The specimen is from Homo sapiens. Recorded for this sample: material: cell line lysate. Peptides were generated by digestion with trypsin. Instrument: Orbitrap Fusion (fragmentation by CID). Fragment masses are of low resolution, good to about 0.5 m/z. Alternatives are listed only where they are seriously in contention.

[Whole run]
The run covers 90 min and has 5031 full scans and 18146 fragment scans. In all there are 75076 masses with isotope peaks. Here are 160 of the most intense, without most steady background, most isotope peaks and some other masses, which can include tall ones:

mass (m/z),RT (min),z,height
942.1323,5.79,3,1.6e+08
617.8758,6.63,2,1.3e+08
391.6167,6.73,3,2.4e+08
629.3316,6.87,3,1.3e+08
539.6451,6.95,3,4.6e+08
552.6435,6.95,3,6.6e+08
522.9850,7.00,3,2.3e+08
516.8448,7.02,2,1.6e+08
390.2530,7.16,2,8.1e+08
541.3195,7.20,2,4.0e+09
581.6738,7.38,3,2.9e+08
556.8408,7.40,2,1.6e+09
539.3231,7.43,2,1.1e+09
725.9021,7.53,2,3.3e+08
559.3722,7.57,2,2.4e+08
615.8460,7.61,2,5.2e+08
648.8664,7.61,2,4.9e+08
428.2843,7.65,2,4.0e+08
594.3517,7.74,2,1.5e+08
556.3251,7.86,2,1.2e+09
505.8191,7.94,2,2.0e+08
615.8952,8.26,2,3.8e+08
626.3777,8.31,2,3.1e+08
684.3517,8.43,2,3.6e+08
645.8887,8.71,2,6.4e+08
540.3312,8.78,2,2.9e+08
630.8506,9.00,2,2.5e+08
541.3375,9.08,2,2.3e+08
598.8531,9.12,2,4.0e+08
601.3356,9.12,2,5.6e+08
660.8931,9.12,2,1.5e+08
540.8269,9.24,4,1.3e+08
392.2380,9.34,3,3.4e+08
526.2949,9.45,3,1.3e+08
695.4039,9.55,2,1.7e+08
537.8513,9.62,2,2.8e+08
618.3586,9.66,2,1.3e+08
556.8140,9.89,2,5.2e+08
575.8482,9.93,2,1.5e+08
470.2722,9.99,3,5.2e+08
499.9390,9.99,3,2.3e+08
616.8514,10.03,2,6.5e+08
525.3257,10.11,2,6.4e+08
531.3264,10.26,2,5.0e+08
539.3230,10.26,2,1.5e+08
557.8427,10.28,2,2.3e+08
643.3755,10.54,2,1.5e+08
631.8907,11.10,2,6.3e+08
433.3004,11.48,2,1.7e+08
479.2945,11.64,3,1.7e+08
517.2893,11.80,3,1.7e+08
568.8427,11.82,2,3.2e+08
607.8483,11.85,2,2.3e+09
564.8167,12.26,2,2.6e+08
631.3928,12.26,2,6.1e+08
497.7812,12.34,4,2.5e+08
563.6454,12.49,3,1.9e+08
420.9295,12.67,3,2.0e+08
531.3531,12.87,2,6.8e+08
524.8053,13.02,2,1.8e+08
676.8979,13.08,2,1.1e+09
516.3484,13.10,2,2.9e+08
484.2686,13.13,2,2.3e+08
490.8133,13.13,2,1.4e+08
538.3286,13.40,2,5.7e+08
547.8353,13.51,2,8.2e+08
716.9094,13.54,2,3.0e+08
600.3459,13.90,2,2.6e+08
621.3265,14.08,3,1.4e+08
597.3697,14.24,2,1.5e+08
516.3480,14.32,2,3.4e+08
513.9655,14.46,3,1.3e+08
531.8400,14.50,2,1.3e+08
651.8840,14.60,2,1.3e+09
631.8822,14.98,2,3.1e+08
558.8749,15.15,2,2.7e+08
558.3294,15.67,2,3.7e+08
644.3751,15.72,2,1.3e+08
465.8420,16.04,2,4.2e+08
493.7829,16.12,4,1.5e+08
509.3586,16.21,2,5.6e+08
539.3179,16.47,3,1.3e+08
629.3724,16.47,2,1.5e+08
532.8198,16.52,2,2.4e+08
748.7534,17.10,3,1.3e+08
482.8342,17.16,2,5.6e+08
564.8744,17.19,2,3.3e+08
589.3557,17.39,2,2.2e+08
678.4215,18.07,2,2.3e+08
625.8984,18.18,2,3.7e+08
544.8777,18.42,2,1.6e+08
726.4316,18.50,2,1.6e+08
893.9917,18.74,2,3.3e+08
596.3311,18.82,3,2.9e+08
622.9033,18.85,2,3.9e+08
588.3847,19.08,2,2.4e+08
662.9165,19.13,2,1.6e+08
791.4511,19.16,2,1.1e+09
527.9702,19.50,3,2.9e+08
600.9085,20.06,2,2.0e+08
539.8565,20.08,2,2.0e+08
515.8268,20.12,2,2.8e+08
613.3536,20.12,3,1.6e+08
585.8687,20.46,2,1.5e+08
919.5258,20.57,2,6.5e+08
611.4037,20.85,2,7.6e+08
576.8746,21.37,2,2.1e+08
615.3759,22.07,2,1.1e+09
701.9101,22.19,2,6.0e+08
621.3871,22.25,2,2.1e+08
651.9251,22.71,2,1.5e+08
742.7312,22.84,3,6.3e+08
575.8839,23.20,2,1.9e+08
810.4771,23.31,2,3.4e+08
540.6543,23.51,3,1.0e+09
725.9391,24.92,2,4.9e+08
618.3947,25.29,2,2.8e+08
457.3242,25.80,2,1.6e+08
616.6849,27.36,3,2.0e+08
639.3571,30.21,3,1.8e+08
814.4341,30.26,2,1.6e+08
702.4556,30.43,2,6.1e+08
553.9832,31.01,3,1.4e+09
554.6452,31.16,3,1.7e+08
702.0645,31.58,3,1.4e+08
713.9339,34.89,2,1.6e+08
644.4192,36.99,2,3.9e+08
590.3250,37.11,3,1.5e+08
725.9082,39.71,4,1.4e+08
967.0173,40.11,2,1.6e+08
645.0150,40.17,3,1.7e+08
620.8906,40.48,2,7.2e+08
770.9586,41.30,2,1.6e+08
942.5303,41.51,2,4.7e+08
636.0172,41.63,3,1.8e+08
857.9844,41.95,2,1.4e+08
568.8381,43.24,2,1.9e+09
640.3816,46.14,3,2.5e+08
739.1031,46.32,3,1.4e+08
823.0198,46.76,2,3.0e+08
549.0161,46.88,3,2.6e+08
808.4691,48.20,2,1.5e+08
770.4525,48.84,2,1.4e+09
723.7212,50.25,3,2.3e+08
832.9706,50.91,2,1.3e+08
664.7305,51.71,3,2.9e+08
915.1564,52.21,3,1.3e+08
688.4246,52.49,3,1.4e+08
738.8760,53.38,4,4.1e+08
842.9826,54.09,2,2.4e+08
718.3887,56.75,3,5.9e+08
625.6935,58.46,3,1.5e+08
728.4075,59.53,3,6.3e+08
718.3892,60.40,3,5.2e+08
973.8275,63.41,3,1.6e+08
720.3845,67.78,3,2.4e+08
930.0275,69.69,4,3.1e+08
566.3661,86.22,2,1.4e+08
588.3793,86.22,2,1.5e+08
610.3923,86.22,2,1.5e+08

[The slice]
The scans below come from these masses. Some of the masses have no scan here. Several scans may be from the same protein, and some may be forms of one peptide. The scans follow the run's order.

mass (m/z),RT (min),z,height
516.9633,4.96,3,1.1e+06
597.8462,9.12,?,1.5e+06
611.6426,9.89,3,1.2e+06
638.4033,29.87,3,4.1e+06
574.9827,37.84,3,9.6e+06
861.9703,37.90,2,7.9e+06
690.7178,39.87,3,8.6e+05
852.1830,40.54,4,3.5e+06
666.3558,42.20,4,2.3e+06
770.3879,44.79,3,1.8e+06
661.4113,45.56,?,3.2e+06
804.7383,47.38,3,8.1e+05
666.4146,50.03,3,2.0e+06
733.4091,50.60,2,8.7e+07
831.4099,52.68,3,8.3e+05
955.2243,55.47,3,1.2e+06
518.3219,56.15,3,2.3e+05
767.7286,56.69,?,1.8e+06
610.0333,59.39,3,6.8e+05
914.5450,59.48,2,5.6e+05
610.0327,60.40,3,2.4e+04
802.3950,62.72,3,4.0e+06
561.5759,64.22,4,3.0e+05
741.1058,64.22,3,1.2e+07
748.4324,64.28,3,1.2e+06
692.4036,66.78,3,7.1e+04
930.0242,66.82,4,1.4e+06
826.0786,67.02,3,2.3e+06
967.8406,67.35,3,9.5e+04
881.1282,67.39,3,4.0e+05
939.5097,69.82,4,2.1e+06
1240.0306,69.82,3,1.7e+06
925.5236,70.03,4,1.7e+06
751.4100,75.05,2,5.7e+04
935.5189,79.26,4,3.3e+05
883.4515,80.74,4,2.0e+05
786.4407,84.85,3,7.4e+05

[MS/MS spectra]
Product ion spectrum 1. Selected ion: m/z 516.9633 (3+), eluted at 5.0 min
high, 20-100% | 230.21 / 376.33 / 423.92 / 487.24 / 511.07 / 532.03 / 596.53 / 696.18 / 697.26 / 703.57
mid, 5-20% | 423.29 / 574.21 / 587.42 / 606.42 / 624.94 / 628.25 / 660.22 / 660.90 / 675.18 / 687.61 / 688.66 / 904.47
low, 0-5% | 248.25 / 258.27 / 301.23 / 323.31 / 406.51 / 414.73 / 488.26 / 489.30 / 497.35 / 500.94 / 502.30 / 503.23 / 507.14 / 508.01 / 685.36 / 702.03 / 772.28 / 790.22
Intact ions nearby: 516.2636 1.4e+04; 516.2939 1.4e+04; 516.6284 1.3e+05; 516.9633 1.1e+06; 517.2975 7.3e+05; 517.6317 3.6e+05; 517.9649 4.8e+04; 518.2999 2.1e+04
What each peak is:
301.23: b1
323.31: y3++
376.33: y1
423.92: y5++
487.24: b3
511.07: parent-H2O+++
532.03: y7++
574.21: b4
587.42: b9++ or y8-H2O++
596.53: y8++
624.94: y9++
685.36: b5-H2O
703.57: b5
790.22: b6
904.47: b7
First choice: (+229.16)-AGESESNLRK(+229.16), high, 99%

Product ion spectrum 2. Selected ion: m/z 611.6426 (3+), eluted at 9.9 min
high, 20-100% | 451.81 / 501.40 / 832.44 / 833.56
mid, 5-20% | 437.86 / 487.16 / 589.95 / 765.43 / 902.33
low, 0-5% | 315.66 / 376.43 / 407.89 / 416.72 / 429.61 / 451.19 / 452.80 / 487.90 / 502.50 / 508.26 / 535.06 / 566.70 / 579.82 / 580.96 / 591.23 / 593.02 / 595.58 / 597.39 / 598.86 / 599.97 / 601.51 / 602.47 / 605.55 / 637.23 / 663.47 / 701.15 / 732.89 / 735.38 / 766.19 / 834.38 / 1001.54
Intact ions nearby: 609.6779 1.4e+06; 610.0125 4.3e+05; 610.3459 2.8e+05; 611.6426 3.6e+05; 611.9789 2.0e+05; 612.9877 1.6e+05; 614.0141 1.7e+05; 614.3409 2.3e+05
What each peak is:
416.72: y8++
451.81: b6++
501.40: b7++ or b2
591.23: y5
832.44: y8
833.56: y8 isotope
902.33: b6
First choice: (+229.16)-RDQEGSVGPSDFGPR, low, 60%

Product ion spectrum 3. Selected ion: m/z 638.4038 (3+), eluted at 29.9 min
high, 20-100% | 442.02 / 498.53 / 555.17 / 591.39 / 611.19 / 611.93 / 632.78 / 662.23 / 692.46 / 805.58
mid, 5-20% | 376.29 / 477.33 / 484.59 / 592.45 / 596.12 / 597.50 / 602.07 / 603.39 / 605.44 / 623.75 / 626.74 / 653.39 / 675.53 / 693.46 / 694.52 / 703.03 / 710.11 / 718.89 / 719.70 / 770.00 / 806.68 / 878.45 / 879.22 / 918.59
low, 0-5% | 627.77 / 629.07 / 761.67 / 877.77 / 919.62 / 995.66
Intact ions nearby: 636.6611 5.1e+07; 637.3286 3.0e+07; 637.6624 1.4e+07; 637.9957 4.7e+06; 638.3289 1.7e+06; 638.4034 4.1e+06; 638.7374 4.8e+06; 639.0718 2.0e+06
What each peak is:
376.29: y1
442.02: b6++
477.33: y2
498.53: b7++
555.17: b8++
591.39: y3
592.45: y3 isotope
611.19: b9++
632.78: parent-H2O+++
653.39: b10-NH3++ or b10-H2O++
662.23: b10++
692.46: y4
693.46: y4 isotope
710.11: b11-H2O++
718.89: b11++
805.58: y5
806.68: y5 isotope
918.59: y6
919.62: y6 isotope
995.66: b7
First choice: (+229.16)-RSPALQILLTNTK(+229.16), high, 99%

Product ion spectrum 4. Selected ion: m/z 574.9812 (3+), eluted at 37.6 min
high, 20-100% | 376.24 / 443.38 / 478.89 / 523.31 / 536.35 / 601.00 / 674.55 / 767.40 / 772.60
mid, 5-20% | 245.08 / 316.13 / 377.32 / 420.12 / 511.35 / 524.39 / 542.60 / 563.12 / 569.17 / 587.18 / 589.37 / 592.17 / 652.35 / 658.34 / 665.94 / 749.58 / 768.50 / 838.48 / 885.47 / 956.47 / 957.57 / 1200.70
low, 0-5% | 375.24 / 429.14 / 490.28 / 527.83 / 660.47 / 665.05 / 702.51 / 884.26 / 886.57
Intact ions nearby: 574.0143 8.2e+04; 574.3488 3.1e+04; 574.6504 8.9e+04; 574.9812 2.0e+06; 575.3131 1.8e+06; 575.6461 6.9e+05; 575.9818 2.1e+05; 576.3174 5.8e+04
What each peak is:
376.24: y1
377.32: y1 isotope
443.38: b6++
478.89: b7++
523.31: y2
524.39: y2 isotope
536.35: b8++
587.18: b3
601.00: b9++
652.35: y3
658.34: b4
674.55: b10++
767.40: y4
768.50: y4 isotope
838.48: y5
885.47: b6
886.57: b6 isotope
956.47: b7
957.57: b7 isotope
1200.70: b9
First choice: (+229.16)-EDIANLADEFK(+229.16), high, 99%

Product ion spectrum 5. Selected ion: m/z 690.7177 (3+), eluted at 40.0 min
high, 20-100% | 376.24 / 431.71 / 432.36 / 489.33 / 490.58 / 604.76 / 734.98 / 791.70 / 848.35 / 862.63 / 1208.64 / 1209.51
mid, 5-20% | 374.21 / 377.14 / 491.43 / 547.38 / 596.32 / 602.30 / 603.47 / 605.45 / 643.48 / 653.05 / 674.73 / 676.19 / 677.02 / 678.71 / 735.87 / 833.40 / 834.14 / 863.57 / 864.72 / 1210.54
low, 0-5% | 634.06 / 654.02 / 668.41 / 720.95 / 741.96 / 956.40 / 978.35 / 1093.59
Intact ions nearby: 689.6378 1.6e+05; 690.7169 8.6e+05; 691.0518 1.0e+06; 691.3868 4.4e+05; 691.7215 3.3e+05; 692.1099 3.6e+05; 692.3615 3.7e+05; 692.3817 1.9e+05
What each peak is:
376.24: y1
431.71: y5++
489.33: y2
490.58: b6++
547.38: b7++
602.30: y3
603.47: y3 isotope
604.76: b8++
674.73: y9-H2O++ or y9-NH3++
734.98: b10++
791.70: b11++
833.40: b5
848.35: b12++
862.63: y5
863.57: y5 isotope
1093.59: b7
1208.64: b8
1209.51: b8 isotope
First choice: (+229.16)-FEQAQM(+15.99)LDPYLIK(+229.16), high, 99%

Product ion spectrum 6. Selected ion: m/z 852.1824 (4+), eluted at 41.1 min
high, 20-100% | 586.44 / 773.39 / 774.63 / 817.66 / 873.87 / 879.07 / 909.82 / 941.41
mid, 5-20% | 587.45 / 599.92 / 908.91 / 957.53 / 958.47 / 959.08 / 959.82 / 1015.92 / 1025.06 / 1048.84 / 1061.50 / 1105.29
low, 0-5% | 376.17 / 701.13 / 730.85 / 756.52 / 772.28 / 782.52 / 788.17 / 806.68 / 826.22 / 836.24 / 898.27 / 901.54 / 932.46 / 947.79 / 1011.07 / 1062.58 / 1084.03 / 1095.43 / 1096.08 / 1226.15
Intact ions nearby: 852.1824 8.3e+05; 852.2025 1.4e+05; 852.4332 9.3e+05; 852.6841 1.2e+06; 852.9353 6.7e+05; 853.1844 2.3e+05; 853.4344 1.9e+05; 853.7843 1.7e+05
What each peak is:
376.17: y1
586.44: y3
587.45: y3 isotope
599.92: y8++
772.28: y5
773.39: b5
873.87: y13++
901.54: y6
908.91: y14++
957.53: b7
958.47: y15++
1061.50: y7
1062.58: y7 isotope
First choice: (+229.16)-VVETDPSPYC(+57.02)IVAPDTVIHC(+57.02)EGEPIK(+229.16) with a sodium ion in place of a proton (+21.982 Da) (unlocalised), fairly high, 90%

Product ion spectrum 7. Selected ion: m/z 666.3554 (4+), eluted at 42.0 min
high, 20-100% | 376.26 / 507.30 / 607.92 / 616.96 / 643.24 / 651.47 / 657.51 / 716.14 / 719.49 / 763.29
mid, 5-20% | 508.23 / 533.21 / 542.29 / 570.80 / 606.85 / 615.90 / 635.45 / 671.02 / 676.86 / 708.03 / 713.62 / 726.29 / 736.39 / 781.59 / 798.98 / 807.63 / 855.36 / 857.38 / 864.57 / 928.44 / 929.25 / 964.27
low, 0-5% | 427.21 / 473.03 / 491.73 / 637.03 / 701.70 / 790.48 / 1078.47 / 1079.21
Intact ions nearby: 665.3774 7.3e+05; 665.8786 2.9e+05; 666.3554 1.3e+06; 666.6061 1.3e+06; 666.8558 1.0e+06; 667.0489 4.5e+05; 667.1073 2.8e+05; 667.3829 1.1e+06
What each peak is:
376.26: y1
427.21: b5++
491.73: b6++
507.30: y2
508.23: y2 isotope
542.29: b7++
607.92: y9-H2O++
615.90: b8++
616.96: y9++
635.45: y3
651.47: b9++
708.03: y11-H2O++
716.14: b10++
719.49: y4-NH3
736.39: y4
781.59: y12-H2O++
798.98: b12-H2O++
807.63: y5
864.57: b13++
928.44: b14++
964.27: b15++
1078.47: b17++
First choice: (+229.16)-MHILEETFAEPSLQATQMK(+229.16), high, 99%

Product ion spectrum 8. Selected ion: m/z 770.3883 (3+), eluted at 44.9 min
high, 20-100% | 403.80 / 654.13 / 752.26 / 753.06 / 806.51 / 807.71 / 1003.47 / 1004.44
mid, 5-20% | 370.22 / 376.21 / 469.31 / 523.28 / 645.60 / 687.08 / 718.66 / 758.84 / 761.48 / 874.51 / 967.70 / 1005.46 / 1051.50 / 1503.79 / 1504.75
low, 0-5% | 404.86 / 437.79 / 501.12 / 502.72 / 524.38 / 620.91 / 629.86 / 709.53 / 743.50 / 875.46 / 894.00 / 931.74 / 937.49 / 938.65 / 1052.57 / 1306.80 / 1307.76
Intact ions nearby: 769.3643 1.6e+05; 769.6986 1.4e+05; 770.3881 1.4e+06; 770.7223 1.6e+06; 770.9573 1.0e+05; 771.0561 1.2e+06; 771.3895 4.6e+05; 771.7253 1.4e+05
What each peak is:
376.21: y1
403.80: y4++
469.31: y5++
523.28: y2
524.38: y2 isotope
620.91: b10-H2O++
629.86: b10++
654.13: y9++
687.08: b11++
709.53: y3
718.66: y10++
752.26: b12++
761.48: b5
806.51: y4
807.71: y4 isotope
874.51: b6
875.46: b6 isotope
894.00: b14++
937.49: y5
938.65: y5 isotope
967.70: b15++
1003.47: b7
1004.44: b7 isotope
1051.50: y6
1052.57: y6 isotope
1306.80: y9
1503.79: b12
1504.75: b12 isotope
First choice: (+229.16)-NGDNMLEPSANMPWFK(+229.16), high, 99%

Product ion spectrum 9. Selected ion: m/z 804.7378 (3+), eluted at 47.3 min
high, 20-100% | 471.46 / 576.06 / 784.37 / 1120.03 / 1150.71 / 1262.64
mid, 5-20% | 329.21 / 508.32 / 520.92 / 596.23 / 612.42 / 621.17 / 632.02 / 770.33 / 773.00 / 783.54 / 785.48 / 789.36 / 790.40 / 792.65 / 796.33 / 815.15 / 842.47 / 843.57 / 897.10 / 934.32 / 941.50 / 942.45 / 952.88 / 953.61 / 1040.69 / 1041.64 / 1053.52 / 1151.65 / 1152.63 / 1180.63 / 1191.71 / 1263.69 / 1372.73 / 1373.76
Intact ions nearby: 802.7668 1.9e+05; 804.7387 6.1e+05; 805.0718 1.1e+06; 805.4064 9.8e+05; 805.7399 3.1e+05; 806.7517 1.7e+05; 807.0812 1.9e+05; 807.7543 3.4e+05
What each peak is:
329.21: b1
471.46: b7++
508.32: y4
520.92: b8++
576.06: y10++
612.42: b4
632.02: b10++
770.33: b13-H2O++
784.37: y6
785.48: y6 isotope
815.15: b14++
842.47: b6
843.57: b6 isotope
941.50: b7
942.45: b7 isotope
952.88: b16++
1040.69: b8
1041.64: b8 isotope
1053.52: y9
1120.03: b19++
1150.71: y10
1151.65: y10 isotope
1191.71: b9
1262.64: b10
1263.69: b10 isotope
1372.73: y12
1373.76: y12 isotope
First choice: (+229.16)-VPADTEVVC(+47.98)APPTAYIDFAR, fairly high, 90%

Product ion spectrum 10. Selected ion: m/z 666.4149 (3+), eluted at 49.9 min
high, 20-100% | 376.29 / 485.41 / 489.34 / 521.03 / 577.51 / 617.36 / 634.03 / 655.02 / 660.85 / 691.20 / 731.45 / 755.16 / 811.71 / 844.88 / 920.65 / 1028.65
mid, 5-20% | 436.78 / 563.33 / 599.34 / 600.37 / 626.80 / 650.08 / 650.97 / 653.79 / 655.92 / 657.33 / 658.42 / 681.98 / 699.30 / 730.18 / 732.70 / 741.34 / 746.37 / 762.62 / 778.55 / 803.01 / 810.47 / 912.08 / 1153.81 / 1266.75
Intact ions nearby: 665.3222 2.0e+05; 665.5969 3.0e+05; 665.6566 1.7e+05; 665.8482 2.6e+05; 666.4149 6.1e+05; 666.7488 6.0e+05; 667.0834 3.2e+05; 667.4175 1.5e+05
What each peak is:
376.29: y1
485.41: b6++
489.34: y2
521.03: b7++
563.33: y8-H2O++
577.51: b8++
600.37: y3-NH3
617.36: y3
634.03: b9++
681.98: b10-H2O++
691.20: b10++
731.45: y4
746.37: b11-NH3++ or b11-H2O++
755.16: b11++
811.71: b12++
1028.65: y7
1153.81: b8
1266.75: b9
First choice: (+229.16)-LRQNLDALLNQLK(+229.16), high, 99%

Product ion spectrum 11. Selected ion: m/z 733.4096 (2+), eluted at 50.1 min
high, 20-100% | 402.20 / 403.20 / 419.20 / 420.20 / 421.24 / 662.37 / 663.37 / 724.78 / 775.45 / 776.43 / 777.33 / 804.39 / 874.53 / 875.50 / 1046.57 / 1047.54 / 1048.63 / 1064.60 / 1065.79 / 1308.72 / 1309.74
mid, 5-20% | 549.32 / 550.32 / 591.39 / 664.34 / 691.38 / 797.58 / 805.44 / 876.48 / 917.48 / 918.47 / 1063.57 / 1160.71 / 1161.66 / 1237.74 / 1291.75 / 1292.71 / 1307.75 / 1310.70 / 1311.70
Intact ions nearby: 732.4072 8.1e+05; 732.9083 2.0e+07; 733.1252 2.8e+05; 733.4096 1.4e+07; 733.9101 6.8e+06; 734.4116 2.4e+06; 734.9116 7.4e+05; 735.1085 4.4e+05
What each peak is:
402.20: b2
403.20: b2 isotope
419.20: y4-NH3
662.37: b4
691.38: y6
775.45: b5
804.39: y7
805.44: y7 isotope
874.53: b6
1047.54: y9-NH3
1064.60: y9
1161.66: y10-H2O
1291.75: b10
First choice: (+229.16)-GDIFLVRGGM(+15.99)R, fairly high, 90%; alternatively (+229.16)-GDFILVGDLMR via the M+1 peak, very low, 5%
More than one sequence is compatible with the scan.

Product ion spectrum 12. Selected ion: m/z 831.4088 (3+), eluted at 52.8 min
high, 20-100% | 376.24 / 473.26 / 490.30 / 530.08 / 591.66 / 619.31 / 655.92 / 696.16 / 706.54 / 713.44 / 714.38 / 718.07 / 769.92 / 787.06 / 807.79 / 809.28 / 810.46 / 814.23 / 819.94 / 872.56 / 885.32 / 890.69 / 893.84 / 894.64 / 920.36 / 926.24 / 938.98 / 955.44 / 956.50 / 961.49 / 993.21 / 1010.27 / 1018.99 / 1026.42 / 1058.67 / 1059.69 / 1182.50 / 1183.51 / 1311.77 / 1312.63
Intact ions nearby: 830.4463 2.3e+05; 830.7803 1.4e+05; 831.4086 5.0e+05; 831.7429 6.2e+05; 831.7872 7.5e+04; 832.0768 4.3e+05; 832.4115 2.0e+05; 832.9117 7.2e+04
What each peak is:
376.24: y1
473.26: y2-NH3
490.30: y2
591.66: b11++ or y8++
619.31: y3
696.16: b7-NH3
706.54: y4
713.44: b13++ or b7
787.06: b14++
885.32: b16-H2O++ or b16-NH3++
890.69: y13++
893.84: b16++
920.36: y6
926.24: y14++
955.44: b9
956.50: b9 isotope
961.49: y15++
993.21: b18-H2O++
1018.99: y16++
1182.50: b11
1183.51: b11 isotope
1311.77: b12
1312.63: b12 isotope
First choice: NNNIDAAIENIENM(+15.99)LTSENK(+229.16), high, 99%

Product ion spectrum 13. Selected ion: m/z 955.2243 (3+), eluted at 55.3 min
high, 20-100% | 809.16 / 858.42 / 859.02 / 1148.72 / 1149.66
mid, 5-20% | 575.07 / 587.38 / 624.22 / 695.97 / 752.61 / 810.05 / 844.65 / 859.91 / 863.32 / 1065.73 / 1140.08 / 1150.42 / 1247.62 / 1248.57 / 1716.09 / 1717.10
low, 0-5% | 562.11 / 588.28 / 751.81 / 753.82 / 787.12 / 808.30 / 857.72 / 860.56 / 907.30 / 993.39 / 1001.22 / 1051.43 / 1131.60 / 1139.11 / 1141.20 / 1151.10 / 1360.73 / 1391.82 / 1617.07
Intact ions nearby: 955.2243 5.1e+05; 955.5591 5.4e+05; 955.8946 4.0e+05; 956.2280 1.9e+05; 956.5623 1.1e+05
What each peak is:
575.07: y8++
587.38: y3
588.28: y3 isotope
624.22: y9++
695.97: b8++
752.61: b9++
809.16: b10++
859.02: b11++
863.32: y5
907.30: b12++
1001.22: b14++
1051.43: y7
1131.60: y8-NH3
1139.11: b16++
1148.72: y8
1149.66: y8 isotope
1247.62: y9
1248.57: y9 isotope
1360.73: y10
1617.07: b10
1716.09: b11
1717.10: b11 isotope
First choice: (+229.16)-FK(+229.16)LPPGEYILVPSTFEPNK(+229.16), fairly high, 90%

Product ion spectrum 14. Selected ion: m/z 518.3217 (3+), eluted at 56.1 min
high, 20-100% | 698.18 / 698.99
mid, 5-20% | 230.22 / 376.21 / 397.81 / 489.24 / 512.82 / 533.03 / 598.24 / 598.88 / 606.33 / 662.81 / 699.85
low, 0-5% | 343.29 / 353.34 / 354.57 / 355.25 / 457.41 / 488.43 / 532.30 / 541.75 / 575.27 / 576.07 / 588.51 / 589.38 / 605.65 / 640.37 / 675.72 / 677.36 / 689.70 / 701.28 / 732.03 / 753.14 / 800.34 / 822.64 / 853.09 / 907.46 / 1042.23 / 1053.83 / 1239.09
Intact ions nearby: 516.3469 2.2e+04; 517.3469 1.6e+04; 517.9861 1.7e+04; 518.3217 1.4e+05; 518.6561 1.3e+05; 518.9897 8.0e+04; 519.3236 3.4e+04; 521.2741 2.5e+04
What each peak is:
343.29: b1
376.21: y1
489.24: y2
533.03: b7++
588.51: b3
589.38: b8++
640.37: y3
701.28: b4
800.34: b5
First choice: (+229.16)-INMLVIELK(+229.16) and a sodium ion in place of a proton (+21.982 Da), position not fixed by the fragments, low, 40%

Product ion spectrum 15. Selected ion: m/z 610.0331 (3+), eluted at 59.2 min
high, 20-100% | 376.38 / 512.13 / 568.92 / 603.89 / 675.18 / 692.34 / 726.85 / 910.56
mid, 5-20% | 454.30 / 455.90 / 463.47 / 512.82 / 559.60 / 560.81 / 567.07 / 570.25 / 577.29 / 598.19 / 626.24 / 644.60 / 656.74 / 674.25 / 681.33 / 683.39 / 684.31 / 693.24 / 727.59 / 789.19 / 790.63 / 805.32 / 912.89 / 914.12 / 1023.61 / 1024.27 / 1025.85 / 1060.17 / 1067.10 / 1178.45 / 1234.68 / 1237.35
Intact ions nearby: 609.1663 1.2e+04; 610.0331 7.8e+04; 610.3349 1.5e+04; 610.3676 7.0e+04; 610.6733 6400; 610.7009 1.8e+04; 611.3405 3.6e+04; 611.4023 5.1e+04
What each peak is:
376.38: y1
455.90: b6++
463.47: y2
512.13: b7++
568.92: b8++
577.29: y3
603.89: parent-H2O+++
626.24: b9++
683.39: b10++
692.34: y4
693.24: y4 isotope
726.85: b11++
805.32: y5
910.56: b6
1023.61: b7
First choice: (+229.16)-ILDLPELIDNSK(+229.16), high, 99%

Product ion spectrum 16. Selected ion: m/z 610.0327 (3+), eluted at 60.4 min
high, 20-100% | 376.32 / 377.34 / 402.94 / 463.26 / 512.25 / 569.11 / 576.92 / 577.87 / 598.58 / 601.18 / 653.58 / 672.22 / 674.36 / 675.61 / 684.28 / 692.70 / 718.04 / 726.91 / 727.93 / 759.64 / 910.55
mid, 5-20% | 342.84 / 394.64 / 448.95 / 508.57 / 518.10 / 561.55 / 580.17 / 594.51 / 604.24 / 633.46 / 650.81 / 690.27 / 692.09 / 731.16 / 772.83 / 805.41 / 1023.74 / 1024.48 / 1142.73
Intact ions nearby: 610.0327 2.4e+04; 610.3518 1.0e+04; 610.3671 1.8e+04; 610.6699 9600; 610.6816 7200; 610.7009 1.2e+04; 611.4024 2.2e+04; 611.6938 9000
The same precursor as scan 15. The peaks in common include scan 15's b6, b7, b7++, b8++, b11++, y1, y2 and y5.
What each peak is:
376.32: y1
463.26: y2
512.25: b7++
569.11: b8++
604.24: parent-H2O+++
674.36: b10-H2O++ or y4-H2O
684.28: b4
718.04: b11-H2O++
726.91: b11++
805.41: y5
910.55: b6
1023.74: b7
First choice: (+229.16)-ILDLPELIDNSK(+229.16), high, 99%

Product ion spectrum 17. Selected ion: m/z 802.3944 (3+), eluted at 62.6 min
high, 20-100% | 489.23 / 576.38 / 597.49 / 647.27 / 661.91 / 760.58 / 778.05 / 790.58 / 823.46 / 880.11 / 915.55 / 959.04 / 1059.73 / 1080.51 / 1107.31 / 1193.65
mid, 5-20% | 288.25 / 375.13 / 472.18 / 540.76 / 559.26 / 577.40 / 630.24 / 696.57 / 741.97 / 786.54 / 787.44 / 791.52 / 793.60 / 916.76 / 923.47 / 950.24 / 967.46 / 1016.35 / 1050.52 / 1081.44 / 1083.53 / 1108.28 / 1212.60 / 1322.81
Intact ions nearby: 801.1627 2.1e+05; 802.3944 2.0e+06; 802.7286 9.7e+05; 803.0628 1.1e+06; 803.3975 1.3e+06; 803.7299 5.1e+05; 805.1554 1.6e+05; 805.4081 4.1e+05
What each peak is:
288.25: y2
375.13: y3
472.18: y4-NH3
489.23: y4
540.76: b7++
559.26: y5-NH3
576.38: y5
577.40: y5 isotope
597.49: b8++
630.24: y6-NH3
647.27: y6
661.91: b9++
741.97: b10++
760.58: y7
823.46: b11++
880.11: b12++
915.55: b13++
923.47: y8
950.24: b14-H2O++
959.04: b14++
967.46: b6
1016.35: b15++
1050.52: b16-H2O++
1059.73: b16++
1080.51: b7
1081.44: b7 isotope
1083.53: y9
1107.31: b17-H2O++
1193.65: b8
1212.60: y10
1322.81: b9
First choice: (+229.16)-LDC(+57.02)YEGLIEC(+57.02)YLASNSIR, high, 99%

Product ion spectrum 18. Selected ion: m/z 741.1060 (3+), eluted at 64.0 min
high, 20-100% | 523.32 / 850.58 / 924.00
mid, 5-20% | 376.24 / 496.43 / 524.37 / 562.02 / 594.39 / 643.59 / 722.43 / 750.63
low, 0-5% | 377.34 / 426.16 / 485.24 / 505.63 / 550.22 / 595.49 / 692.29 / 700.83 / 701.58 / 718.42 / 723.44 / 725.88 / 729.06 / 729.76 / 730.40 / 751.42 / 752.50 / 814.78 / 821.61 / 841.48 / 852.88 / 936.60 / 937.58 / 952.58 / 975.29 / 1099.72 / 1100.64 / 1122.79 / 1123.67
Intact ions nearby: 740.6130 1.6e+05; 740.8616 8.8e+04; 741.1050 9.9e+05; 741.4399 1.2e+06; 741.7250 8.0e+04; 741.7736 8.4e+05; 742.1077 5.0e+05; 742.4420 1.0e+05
What each peak is:
376.24: y1
377.34: y1 isotope
485.24: b3
496.43: b9-H2O++
523.32: y2
550.22: y7++
562.02: b10++
594.39: y3
595.49: y3 isotope
643.59: b11++
722.43: y4
723.44: y4 isotope
750.63: b13++
752.50: b6
821.61: y5
924.00: b16++
936.60: y6
937.58: y6 isotope
952.58: b8
1099.72: y7
1100.64: y7 isotope
1122.79: b10
1123.67: b10 isotope
First choice: (+229.16)-AALGPLVTGLYDVQAFK(+229.16), high, 99%

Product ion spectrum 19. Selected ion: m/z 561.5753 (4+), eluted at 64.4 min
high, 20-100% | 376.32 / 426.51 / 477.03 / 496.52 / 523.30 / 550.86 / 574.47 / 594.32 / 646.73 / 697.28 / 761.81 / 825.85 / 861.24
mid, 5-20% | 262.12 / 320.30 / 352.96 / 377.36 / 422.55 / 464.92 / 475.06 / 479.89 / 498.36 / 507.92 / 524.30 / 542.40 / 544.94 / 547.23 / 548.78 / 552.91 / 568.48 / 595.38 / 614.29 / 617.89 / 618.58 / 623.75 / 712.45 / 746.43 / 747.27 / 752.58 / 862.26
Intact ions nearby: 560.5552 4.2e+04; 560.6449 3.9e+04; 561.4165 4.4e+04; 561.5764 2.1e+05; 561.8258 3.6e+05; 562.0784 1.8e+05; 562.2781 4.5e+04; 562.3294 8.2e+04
Relative to scan 18, the neutral mass is about 21.98 Da heavier. The peaks in common include that scan's b6, y1, y2 and y3. Moved by the same mass, divided by the ion's charge: that scan's b13++ to 761.81.
What each peak is:
262.12: y2++
376.32: y1
426.51: b7++
477.03: b8++
479.89: y6++
496.52: b9-H2O++
523.30: y2
524.30: y2 isotope
542.40: b4
552.91: b10-H2O++
594.32: y3
595.38: y3 isotope
617.89: y8++
646.73: y9++
697.28: y10++
746.43: y11++
752.58: b6
761.81: b13++
825.85: b14++
861.24: b15++
First choice: (+229.16)-AALGPLVTGLYDVQAFK(+229.16) plus a sodium ion in place of a proton (+21.982 Da), site not determined, fairly high, 90%

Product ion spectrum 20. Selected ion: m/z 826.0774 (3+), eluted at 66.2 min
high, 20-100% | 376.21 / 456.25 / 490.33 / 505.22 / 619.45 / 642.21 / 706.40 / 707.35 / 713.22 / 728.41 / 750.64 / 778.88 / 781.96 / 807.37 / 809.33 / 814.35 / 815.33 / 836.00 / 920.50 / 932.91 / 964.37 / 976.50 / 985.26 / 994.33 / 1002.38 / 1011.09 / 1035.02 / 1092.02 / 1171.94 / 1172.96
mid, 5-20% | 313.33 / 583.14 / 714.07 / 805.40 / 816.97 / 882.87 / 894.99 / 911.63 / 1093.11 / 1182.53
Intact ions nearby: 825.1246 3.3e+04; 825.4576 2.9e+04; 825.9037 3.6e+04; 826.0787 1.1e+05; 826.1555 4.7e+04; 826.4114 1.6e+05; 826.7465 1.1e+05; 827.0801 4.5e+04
Relative to scan 12, this peptide measures about 15.99 Da lighter. The peaks in common include that scan's b11, y1, y2, y3, y4 and y6. Shifted by that mass, divided by the ion's charge: that scan's b14++ to 778.88, y13++ to 882.87, y16++ to 1011.09.
What each peak is:
376.21: y1
456.25: b4
490.33: y2
619.45: y3
642.21: b6
706.40: y4
713.22: b7 or b13++
778.88: b14++
807.37: y5
809.33: b8-NH3
816.97: y12-H2O++
882.87: y13++
920.50: y6
994.33: b18++
1011.09: y16++
1182.53: b11
First choice: NNNIDAAIENIENMLTSENK(+229.16), high, 99%

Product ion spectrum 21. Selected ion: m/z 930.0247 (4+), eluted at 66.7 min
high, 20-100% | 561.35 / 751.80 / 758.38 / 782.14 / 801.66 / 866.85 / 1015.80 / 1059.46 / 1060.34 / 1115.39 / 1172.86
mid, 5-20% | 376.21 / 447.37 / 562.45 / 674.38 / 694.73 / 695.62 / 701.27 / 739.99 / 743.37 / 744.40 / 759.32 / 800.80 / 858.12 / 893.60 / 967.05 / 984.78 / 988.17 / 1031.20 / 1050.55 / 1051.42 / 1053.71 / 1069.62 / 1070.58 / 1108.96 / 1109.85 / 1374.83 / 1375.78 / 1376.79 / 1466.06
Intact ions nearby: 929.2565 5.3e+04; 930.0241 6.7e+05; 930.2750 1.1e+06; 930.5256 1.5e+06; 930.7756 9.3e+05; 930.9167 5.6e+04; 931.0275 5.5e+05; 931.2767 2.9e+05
What each peak is:
376.21: y1
447.37: y2
561.35: y3
562.45: y3 isotope
674.38: y4
758.38: b5
759.32: b5 isotope
858.12: b15++
866.85: y11++
893.60: b16++
967.05: y13++
1059.46: y16++
1069.62: b8
1070.58: b8 isotope
1108.96: y17++
1374.83: y10
1466.06: b24++
First choice: (+229.16)-ELASQPDVDGFLVGGASLK(+229.16)PEFVDIINAK(+229.16), fairly high, 90%

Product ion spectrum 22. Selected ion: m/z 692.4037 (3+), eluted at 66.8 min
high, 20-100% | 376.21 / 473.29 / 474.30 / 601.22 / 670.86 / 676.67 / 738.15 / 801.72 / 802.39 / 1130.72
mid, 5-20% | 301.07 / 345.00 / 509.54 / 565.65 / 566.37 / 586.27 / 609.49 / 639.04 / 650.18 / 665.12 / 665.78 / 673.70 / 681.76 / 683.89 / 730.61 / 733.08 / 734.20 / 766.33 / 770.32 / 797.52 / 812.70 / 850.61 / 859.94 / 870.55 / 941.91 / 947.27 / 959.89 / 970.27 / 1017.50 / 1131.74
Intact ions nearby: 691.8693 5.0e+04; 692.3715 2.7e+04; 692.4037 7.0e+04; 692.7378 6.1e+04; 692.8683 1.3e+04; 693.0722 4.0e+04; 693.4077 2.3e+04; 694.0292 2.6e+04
What each peak is:
301.07: a1 or y3++
376.21: y1
473.29: y2
474.30: y2 isotope
509.54: b6++
601.22: y3
609.49: b8++
673.70: b9++
730.61: y4
738.15: b10++
802.39: b11++
850.61: b12++
870.55: b5
1017.50: b6
1130.72: b7
1131.74: b7 isotope
First choice: (+229.16)-VLEWLFISQEQPK(+229.16), high, 99%

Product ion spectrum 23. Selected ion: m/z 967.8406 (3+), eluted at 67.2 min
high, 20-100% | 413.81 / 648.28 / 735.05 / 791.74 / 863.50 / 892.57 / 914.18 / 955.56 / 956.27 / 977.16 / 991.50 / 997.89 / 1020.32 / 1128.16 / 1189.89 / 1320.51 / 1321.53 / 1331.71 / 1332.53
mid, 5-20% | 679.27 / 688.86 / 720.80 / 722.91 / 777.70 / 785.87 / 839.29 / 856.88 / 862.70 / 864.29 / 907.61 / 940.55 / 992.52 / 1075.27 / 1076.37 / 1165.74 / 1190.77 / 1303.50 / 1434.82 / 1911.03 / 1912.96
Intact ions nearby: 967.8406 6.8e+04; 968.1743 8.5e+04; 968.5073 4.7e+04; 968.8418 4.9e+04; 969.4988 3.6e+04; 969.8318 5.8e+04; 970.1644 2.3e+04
What each peak is:
648.28: b4
679.27: y5
735.05: b11++
785.87: y13++
791.74: b12++
856.88: b13++
862.70: y22+++
863.50: y7
892.57: b6
907.61: y15++
914.18: b14++
956.27: y16++
991.50: b7
992.52: b7 isotope
1020.32: b16++
1189.89: y10
1190.77: y10 isotope
1320.51: y11
1331.71: b10
1332.53: b10 isotope
1911.03: y16
First choice: (+229.16)-SSEDLMVPNEHIMNVIAIYEVLR, high, 99%

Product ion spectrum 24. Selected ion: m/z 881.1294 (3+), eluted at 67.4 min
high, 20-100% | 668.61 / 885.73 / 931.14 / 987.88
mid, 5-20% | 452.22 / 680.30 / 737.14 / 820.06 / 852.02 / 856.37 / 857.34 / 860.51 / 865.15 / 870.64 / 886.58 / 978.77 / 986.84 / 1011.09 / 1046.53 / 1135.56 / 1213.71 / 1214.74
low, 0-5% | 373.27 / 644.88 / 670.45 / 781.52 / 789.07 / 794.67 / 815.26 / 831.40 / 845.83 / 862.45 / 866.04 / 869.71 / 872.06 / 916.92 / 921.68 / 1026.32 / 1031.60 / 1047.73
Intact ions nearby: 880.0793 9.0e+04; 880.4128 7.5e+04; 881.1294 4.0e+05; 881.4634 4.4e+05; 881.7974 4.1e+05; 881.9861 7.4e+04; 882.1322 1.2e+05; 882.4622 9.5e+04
What each peak is:
373.27: y3
644.88: b11++
668.61: y6
680.30: b12++
737.14: b13++
781.52: y7
794.67: b14++
931.14: b16++
978.77: b17-H2O++
987.88: b17++
1046.53: b9
1135.56: b20++
First choice: (+229.16)-DGNASGTTLLEALDC(+57.02)ILPPTRPT, low, 60%

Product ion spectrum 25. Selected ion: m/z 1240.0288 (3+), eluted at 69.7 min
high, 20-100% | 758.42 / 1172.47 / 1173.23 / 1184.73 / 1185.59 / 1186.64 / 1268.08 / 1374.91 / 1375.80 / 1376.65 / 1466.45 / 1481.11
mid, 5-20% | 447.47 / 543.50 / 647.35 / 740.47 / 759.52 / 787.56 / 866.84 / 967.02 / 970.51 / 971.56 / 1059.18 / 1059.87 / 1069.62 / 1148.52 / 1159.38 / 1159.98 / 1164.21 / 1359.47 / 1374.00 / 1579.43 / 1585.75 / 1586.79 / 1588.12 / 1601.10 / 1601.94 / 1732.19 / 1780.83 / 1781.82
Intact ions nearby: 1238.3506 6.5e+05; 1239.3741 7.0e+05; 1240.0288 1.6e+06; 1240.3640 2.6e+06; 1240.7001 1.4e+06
What each peak is:
447.47: y2
543.50: b3 or y3-H2O
740.47: b5-H2O
758.42: b5
759.52: b5 isotope
787.56: y5
866.84: y11++
970.51: b7
971.56: b7 isotope
1059.18: y16++ or y26+++
1069.62: b8
1172.47: b19++
1184.73: b9
1185.59: b9 isotope
1374.91: y10
1375.80: y10 isotope
1588.12: y26++
1732.19: y11
First choice: (+229.16)-ELASQPDVDGFLVGGASLK(+229.16)PEFVDIINAK(+229.16) via the M+1 peak, very low, 30%

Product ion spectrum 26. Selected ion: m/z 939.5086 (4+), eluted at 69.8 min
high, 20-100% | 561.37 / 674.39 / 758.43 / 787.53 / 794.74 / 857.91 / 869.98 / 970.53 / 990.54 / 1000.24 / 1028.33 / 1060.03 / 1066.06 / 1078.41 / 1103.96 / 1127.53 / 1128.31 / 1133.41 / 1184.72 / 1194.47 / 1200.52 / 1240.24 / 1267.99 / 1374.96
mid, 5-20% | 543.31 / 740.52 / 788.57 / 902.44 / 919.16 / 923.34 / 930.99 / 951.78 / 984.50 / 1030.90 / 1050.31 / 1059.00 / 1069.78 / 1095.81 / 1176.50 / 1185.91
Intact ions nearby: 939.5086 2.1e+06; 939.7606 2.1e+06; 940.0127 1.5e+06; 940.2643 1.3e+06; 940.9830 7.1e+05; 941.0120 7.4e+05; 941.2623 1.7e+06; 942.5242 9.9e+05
What each peak is: no ion series assigned
First choice: no peptide assigned

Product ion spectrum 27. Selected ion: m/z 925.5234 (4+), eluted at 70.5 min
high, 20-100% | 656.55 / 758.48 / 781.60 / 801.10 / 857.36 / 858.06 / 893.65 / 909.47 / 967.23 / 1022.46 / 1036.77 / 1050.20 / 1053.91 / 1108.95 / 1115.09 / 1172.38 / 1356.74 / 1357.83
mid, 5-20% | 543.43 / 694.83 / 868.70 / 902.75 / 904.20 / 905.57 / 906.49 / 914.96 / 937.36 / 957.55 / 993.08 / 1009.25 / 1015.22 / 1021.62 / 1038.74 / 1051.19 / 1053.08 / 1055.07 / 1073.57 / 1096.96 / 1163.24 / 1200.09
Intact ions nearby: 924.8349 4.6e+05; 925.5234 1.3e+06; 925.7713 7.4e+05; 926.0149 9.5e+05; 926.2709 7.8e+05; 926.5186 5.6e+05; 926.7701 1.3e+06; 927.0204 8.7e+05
What each peak is:
543.43: b3
656.55: y4-H2O or y14-H2O+++
758.48: b5
858.06: b15++
893.65: b16++
902.75: y6
937.36: b17++
993.08: y14++
1021.62: y15++
1050.20: y16++
1053.08: y26+++
1163.24: b19-H2O++
1172.38: b19++
1356.74: y10
First choice: (+229.16)-ELASQPDVDGFLVGGASLK(+229.16)PE(-18.01)FVDIINAK(+229.16), very low, 25%; alternatively (+229.16)-ELASQPDVDGFLVGGASLK(+229.16)PEFVD(-18.01)IINAK(+229.16), very low, 10%
The doubt is over which residue is modified.

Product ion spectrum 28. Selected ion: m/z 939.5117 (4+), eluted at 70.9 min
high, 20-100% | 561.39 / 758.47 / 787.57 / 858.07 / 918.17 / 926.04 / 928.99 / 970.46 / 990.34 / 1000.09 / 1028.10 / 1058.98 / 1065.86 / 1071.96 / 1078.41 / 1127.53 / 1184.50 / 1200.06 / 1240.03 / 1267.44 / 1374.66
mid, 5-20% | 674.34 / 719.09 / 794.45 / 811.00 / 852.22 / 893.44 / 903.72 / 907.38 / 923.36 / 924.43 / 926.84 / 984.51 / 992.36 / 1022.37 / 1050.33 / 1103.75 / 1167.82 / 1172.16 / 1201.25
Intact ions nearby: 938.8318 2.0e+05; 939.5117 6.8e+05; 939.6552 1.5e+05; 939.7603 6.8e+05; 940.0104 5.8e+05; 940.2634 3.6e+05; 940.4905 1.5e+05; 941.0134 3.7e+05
What each peak is:
561.39: y3
674.34: y4
719.09: y16+++
758.47: b5
787.57: y5
858.07: b15++ or y20+++
893.44: b16++
970.46: b7
984.51: b18-H2O++
1000.09: y24+++
1071.96: y26+++
1078.41: y16++
1127.53: y17++
1172.16: b19++
1184.50: y18++ or b9
First choice: (+229.16)-ELASQPDVDGFLVGGASLK(+229.16)PEFVDIINAK(+229.16) plus a calcium ion in place of two protons (+37.947 Da), site not determined, low, 40%

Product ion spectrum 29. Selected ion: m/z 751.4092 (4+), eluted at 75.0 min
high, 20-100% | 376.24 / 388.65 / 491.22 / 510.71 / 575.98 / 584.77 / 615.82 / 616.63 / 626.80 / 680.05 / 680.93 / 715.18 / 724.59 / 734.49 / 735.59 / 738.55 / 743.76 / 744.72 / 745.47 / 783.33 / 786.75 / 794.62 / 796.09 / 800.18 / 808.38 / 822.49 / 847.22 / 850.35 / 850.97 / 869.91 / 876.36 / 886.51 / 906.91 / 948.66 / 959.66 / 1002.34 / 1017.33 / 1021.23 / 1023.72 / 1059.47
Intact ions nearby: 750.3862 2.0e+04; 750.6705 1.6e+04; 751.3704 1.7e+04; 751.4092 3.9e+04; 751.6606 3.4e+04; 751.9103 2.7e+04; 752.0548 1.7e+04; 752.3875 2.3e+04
What each peak is:
376.24: y1
491.22: y2
734.49: b4
743.76: y12++
822.49: b13++
886.51: b14++
First choice: (+229.16)-FDLEIAVEQQLGAQPLPFPGMDK(+229.16) via the M+1 peak, high, 99%

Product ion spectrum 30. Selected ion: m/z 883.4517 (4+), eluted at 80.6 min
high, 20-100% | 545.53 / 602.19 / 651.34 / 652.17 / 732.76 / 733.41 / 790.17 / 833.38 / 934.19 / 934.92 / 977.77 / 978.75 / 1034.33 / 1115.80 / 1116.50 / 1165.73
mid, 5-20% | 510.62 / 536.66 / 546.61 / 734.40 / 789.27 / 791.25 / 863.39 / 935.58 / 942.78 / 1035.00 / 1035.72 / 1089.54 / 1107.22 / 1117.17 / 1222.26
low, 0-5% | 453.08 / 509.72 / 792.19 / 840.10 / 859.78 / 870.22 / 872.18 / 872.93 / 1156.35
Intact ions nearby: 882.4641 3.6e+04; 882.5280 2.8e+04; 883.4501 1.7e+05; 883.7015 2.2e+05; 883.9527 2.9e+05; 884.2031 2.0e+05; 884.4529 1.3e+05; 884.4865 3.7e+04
What each peak is:
545.53: a3 or b8++
652.17: y16+++
934.19: y15++
977.77: y16++
1034.33: y17++
1089.54: b8
1115.80: y18++
First choice: (+229.16)-IETAFLNALVYLSPNVEC(+57.02)DLTYHNVYSR, low, 60%

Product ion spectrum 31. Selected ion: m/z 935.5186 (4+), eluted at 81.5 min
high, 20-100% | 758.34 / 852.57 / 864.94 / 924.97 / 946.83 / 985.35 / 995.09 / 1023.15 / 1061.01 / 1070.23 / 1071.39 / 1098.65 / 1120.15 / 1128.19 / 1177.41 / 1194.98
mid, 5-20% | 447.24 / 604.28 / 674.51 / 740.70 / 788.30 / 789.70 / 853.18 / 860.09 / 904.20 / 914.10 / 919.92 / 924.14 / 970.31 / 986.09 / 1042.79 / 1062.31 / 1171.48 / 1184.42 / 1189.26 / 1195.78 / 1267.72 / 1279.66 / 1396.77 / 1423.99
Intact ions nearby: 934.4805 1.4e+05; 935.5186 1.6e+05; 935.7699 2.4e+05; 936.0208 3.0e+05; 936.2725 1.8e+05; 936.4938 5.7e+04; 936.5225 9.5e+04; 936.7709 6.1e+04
What each peak is:
447.24: y2
674.51: y4
758.34: b5
852.57: y20+++
924.14: y22+++ or y6
970.31: b7
1070.23: y16++
1184.42: b9
1396.77: y10
First choice: (+229.16)-ELASQPDVDGFLVGGASLK(+229.16)PEFVDIINAK(+229.16) with a sodium ion in place of a proton (+21.982 Da); the site is not settled, low, 40%

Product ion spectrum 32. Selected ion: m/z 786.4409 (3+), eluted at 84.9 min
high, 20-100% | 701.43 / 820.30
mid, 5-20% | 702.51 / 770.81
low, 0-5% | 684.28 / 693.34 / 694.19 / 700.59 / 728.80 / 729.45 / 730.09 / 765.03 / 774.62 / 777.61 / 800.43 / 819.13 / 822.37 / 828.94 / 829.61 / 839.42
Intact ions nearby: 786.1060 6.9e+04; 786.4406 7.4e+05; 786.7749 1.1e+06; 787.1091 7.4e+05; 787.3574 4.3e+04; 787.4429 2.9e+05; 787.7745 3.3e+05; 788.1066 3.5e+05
What each peak is: no ion series assigned
First choice: no reliable match

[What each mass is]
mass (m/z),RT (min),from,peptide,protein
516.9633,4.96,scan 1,(+229.16)-AGESESNLRK(+229.16),VCP
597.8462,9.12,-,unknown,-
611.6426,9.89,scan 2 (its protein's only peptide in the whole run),(+229.16)-RDQEGSVGPSDFGPR (uncertain),"MLXIPL, if the peptide is right (rests on one peptide)"
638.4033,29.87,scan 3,(+229.16)-RSPALQILLTNTK(+229.16),MVK
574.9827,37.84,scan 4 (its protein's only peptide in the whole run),(+229.16)-EDIANLADEFK(+229.16),ACO2 (rests on one peptide)
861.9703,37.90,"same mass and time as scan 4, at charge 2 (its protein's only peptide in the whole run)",(+229.16)-EDIANLADEFK(+229.16),ACO2 (rests on one peptide)
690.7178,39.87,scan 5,(+229.16)-FEQAQM(+15.99)LDPYLIK(+229.16),ANAPC7
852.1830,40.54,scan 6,(+229.16)-VVETDPSPYC(+57.02)IVAPDTVIHC(+57.02)EGEPIK(+229.16) + a sodium ion in place of a proton (+21.982 Da) (site open),VCP
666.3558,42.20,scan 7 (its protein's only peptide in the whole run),(+229.16)-MHILEETFAEPSLQATQMK(+229.16),MRTFB (rests on one peptide)
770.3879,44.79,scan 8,(+229.16)-NGDNMLEPSANMPWFK(+229.16),EEF1A1 (or a close relative)
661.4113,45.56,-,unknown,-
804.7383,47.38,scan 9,(+229.16)-VPADTEVVC(+47.98)APPTAYIDFAR,TPI1
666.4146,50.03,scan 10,(+229.16)-LRQNLDALLNQLK(+229.16),DYNC1H1
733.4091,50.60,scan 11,(+229.16)-GDIFLVRGGM(+15.99)R,VCP
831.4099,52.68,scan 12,NNNIDAAIENIENM(+15.99)LTSENK(+229.16),LRPPRC
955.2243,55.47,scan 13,(+229.16)-FK(+229.16)LPPGEYILVPSTFEPNK(+229.16),CAPN2
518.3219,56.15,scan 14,"(+229.16)-INMLVIELK(+229.16) and a sodium ion in place of a proton (+21.982 Da), position not fixed by the fragments (only a guess)","DYNC1H1, if the peptide is right"
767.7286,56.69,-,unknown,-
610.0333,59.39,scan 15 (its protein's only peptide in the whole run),(+229.16)-ILDLPELIDNSK(+229.16),SUGCT (rests on one peptide)
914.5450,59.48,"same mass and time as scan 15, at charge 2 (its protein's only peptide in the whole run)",(+229.16)-ILDLPELIDNSK(+229.16),SUGCT (rests on one peptide)
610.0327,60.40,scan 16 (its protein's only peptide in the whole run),(+229.16)-ILDLPELIDNSK(+229.16),SUGCT (rests on one peptide)
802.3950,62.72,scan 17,(+229.16)-LDC(+57.02)YEGLIEC(+57.02)YLASNSIR,ANAPC7
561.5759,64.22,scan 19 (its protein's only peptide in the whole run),"(+229.16)-AALGPLVTGLYDVQAFK(+229.16) plus a sodium ion in place of a proton (+21.982 Da), site not determined",UMPS (rests on one peptide)
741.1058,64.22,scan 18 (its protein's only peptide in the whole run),(+229.16)-AALGPLVTGLYDVQAFK(+229.16),UMPS (rests on one peptide)
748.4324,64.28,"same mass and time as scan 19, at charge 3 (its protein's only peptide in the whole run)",(+229.16)-AALGPLVTGLYDVQAFK(+229.16) with a sodium ion in place of a proton (+21.982 Da) (unlocalised),UMPS (rests on one peptide)
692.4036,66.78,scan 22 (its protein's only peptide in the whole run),(+229.16)-VLEWLFISQEQPK(+229.16),ZNF268 (rests on one peptide)
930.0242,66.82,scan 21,(+229.16)-ELASQPDVDGFLVGGASLK(+229.16)PEFVDIINAK(+229.16),TPI1
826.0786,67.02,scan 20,NNNIDAAIENIENMLTSENK(+229.16),LRPPRC
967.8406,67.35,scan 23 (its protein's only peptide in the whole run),(+229.16)-SSEDLMVPNEHIMNVIAIYEVLR,BPTF (rests on one peptide)
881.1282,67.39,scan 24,(+229.16)-DGNASGTTLLEALDC(+57.02)ILPPTRPT (uncertain),"EEF1A1 (or a close relative), if the peptide is right"
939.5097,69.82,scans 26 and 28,(+229.16)-ELASQPDVDGFLVGGASLK(+229.16)PEFVDIINAK(+229.16) with a calcium ion in place of two protons (+37.947 Da) (unlocalised) (only a guess),"TPI1, if the peptide is right"
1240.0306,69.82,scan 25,(+229.16)-ELASQPDVDGFLVGGASLK(+229.16)PEFVDIINAK(+229.16) via the M+1 peak (only a guess),"TPI1, if the peptide is right"
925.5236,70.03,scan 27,(+229.16)-ELASQPDVDGFLVGGASLK(+229.16)PE(-18.01)FVDIINAK(+229.16) (only a guess),"TPI1, if the peptide is right"
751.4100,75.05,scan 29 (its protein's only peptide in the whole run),(+229.16)-FDLEIAVEQQLGAQPLPFPGMDK(+229.16) via the M+1 peak,CPSF4 (rests on one peptide)
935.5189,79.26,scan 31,(+229.16)-ELASQPDVDGFLVGGASLK(+229.16)PEFVDIINAK(+229.16) with a sodium ion in place of a proton (+21.982 Da) (unlocalised) (only a guess),"TPI1, if the peptide is right"
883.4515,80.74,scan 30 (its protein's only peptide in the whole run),(+229.16)-IETAFLNALVYLSPNVEC(+57.02)DLTYHNVYSR (uncertain),"UBE3A, if the peptide is right (rests on one peptide)"
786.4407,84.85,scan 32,unknown,-

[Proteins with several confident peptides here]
- Scans 1, 6 and 11: 3 peptides of Transitional endoplasmic reticulum ATPase (VCP, P55072). These scans cover residues 149-159, 165-190 and 279-288 of its 806 residues.
- Scans 5 and 17: 2 peptides of Anaphase-promoting complex subunit 7 (ANAPC7, Q9UJX3). These scans cover residues 260-272 and 373-390 of its 565 residues.
- Scans 9 and 21: 2 peptides of Triosephosphate isomerase (TPI1, P60174). These scans cover residues 34-53 and 220-248 of its 249 residues. Scans 25, 27, 28 and 31 may belong here too.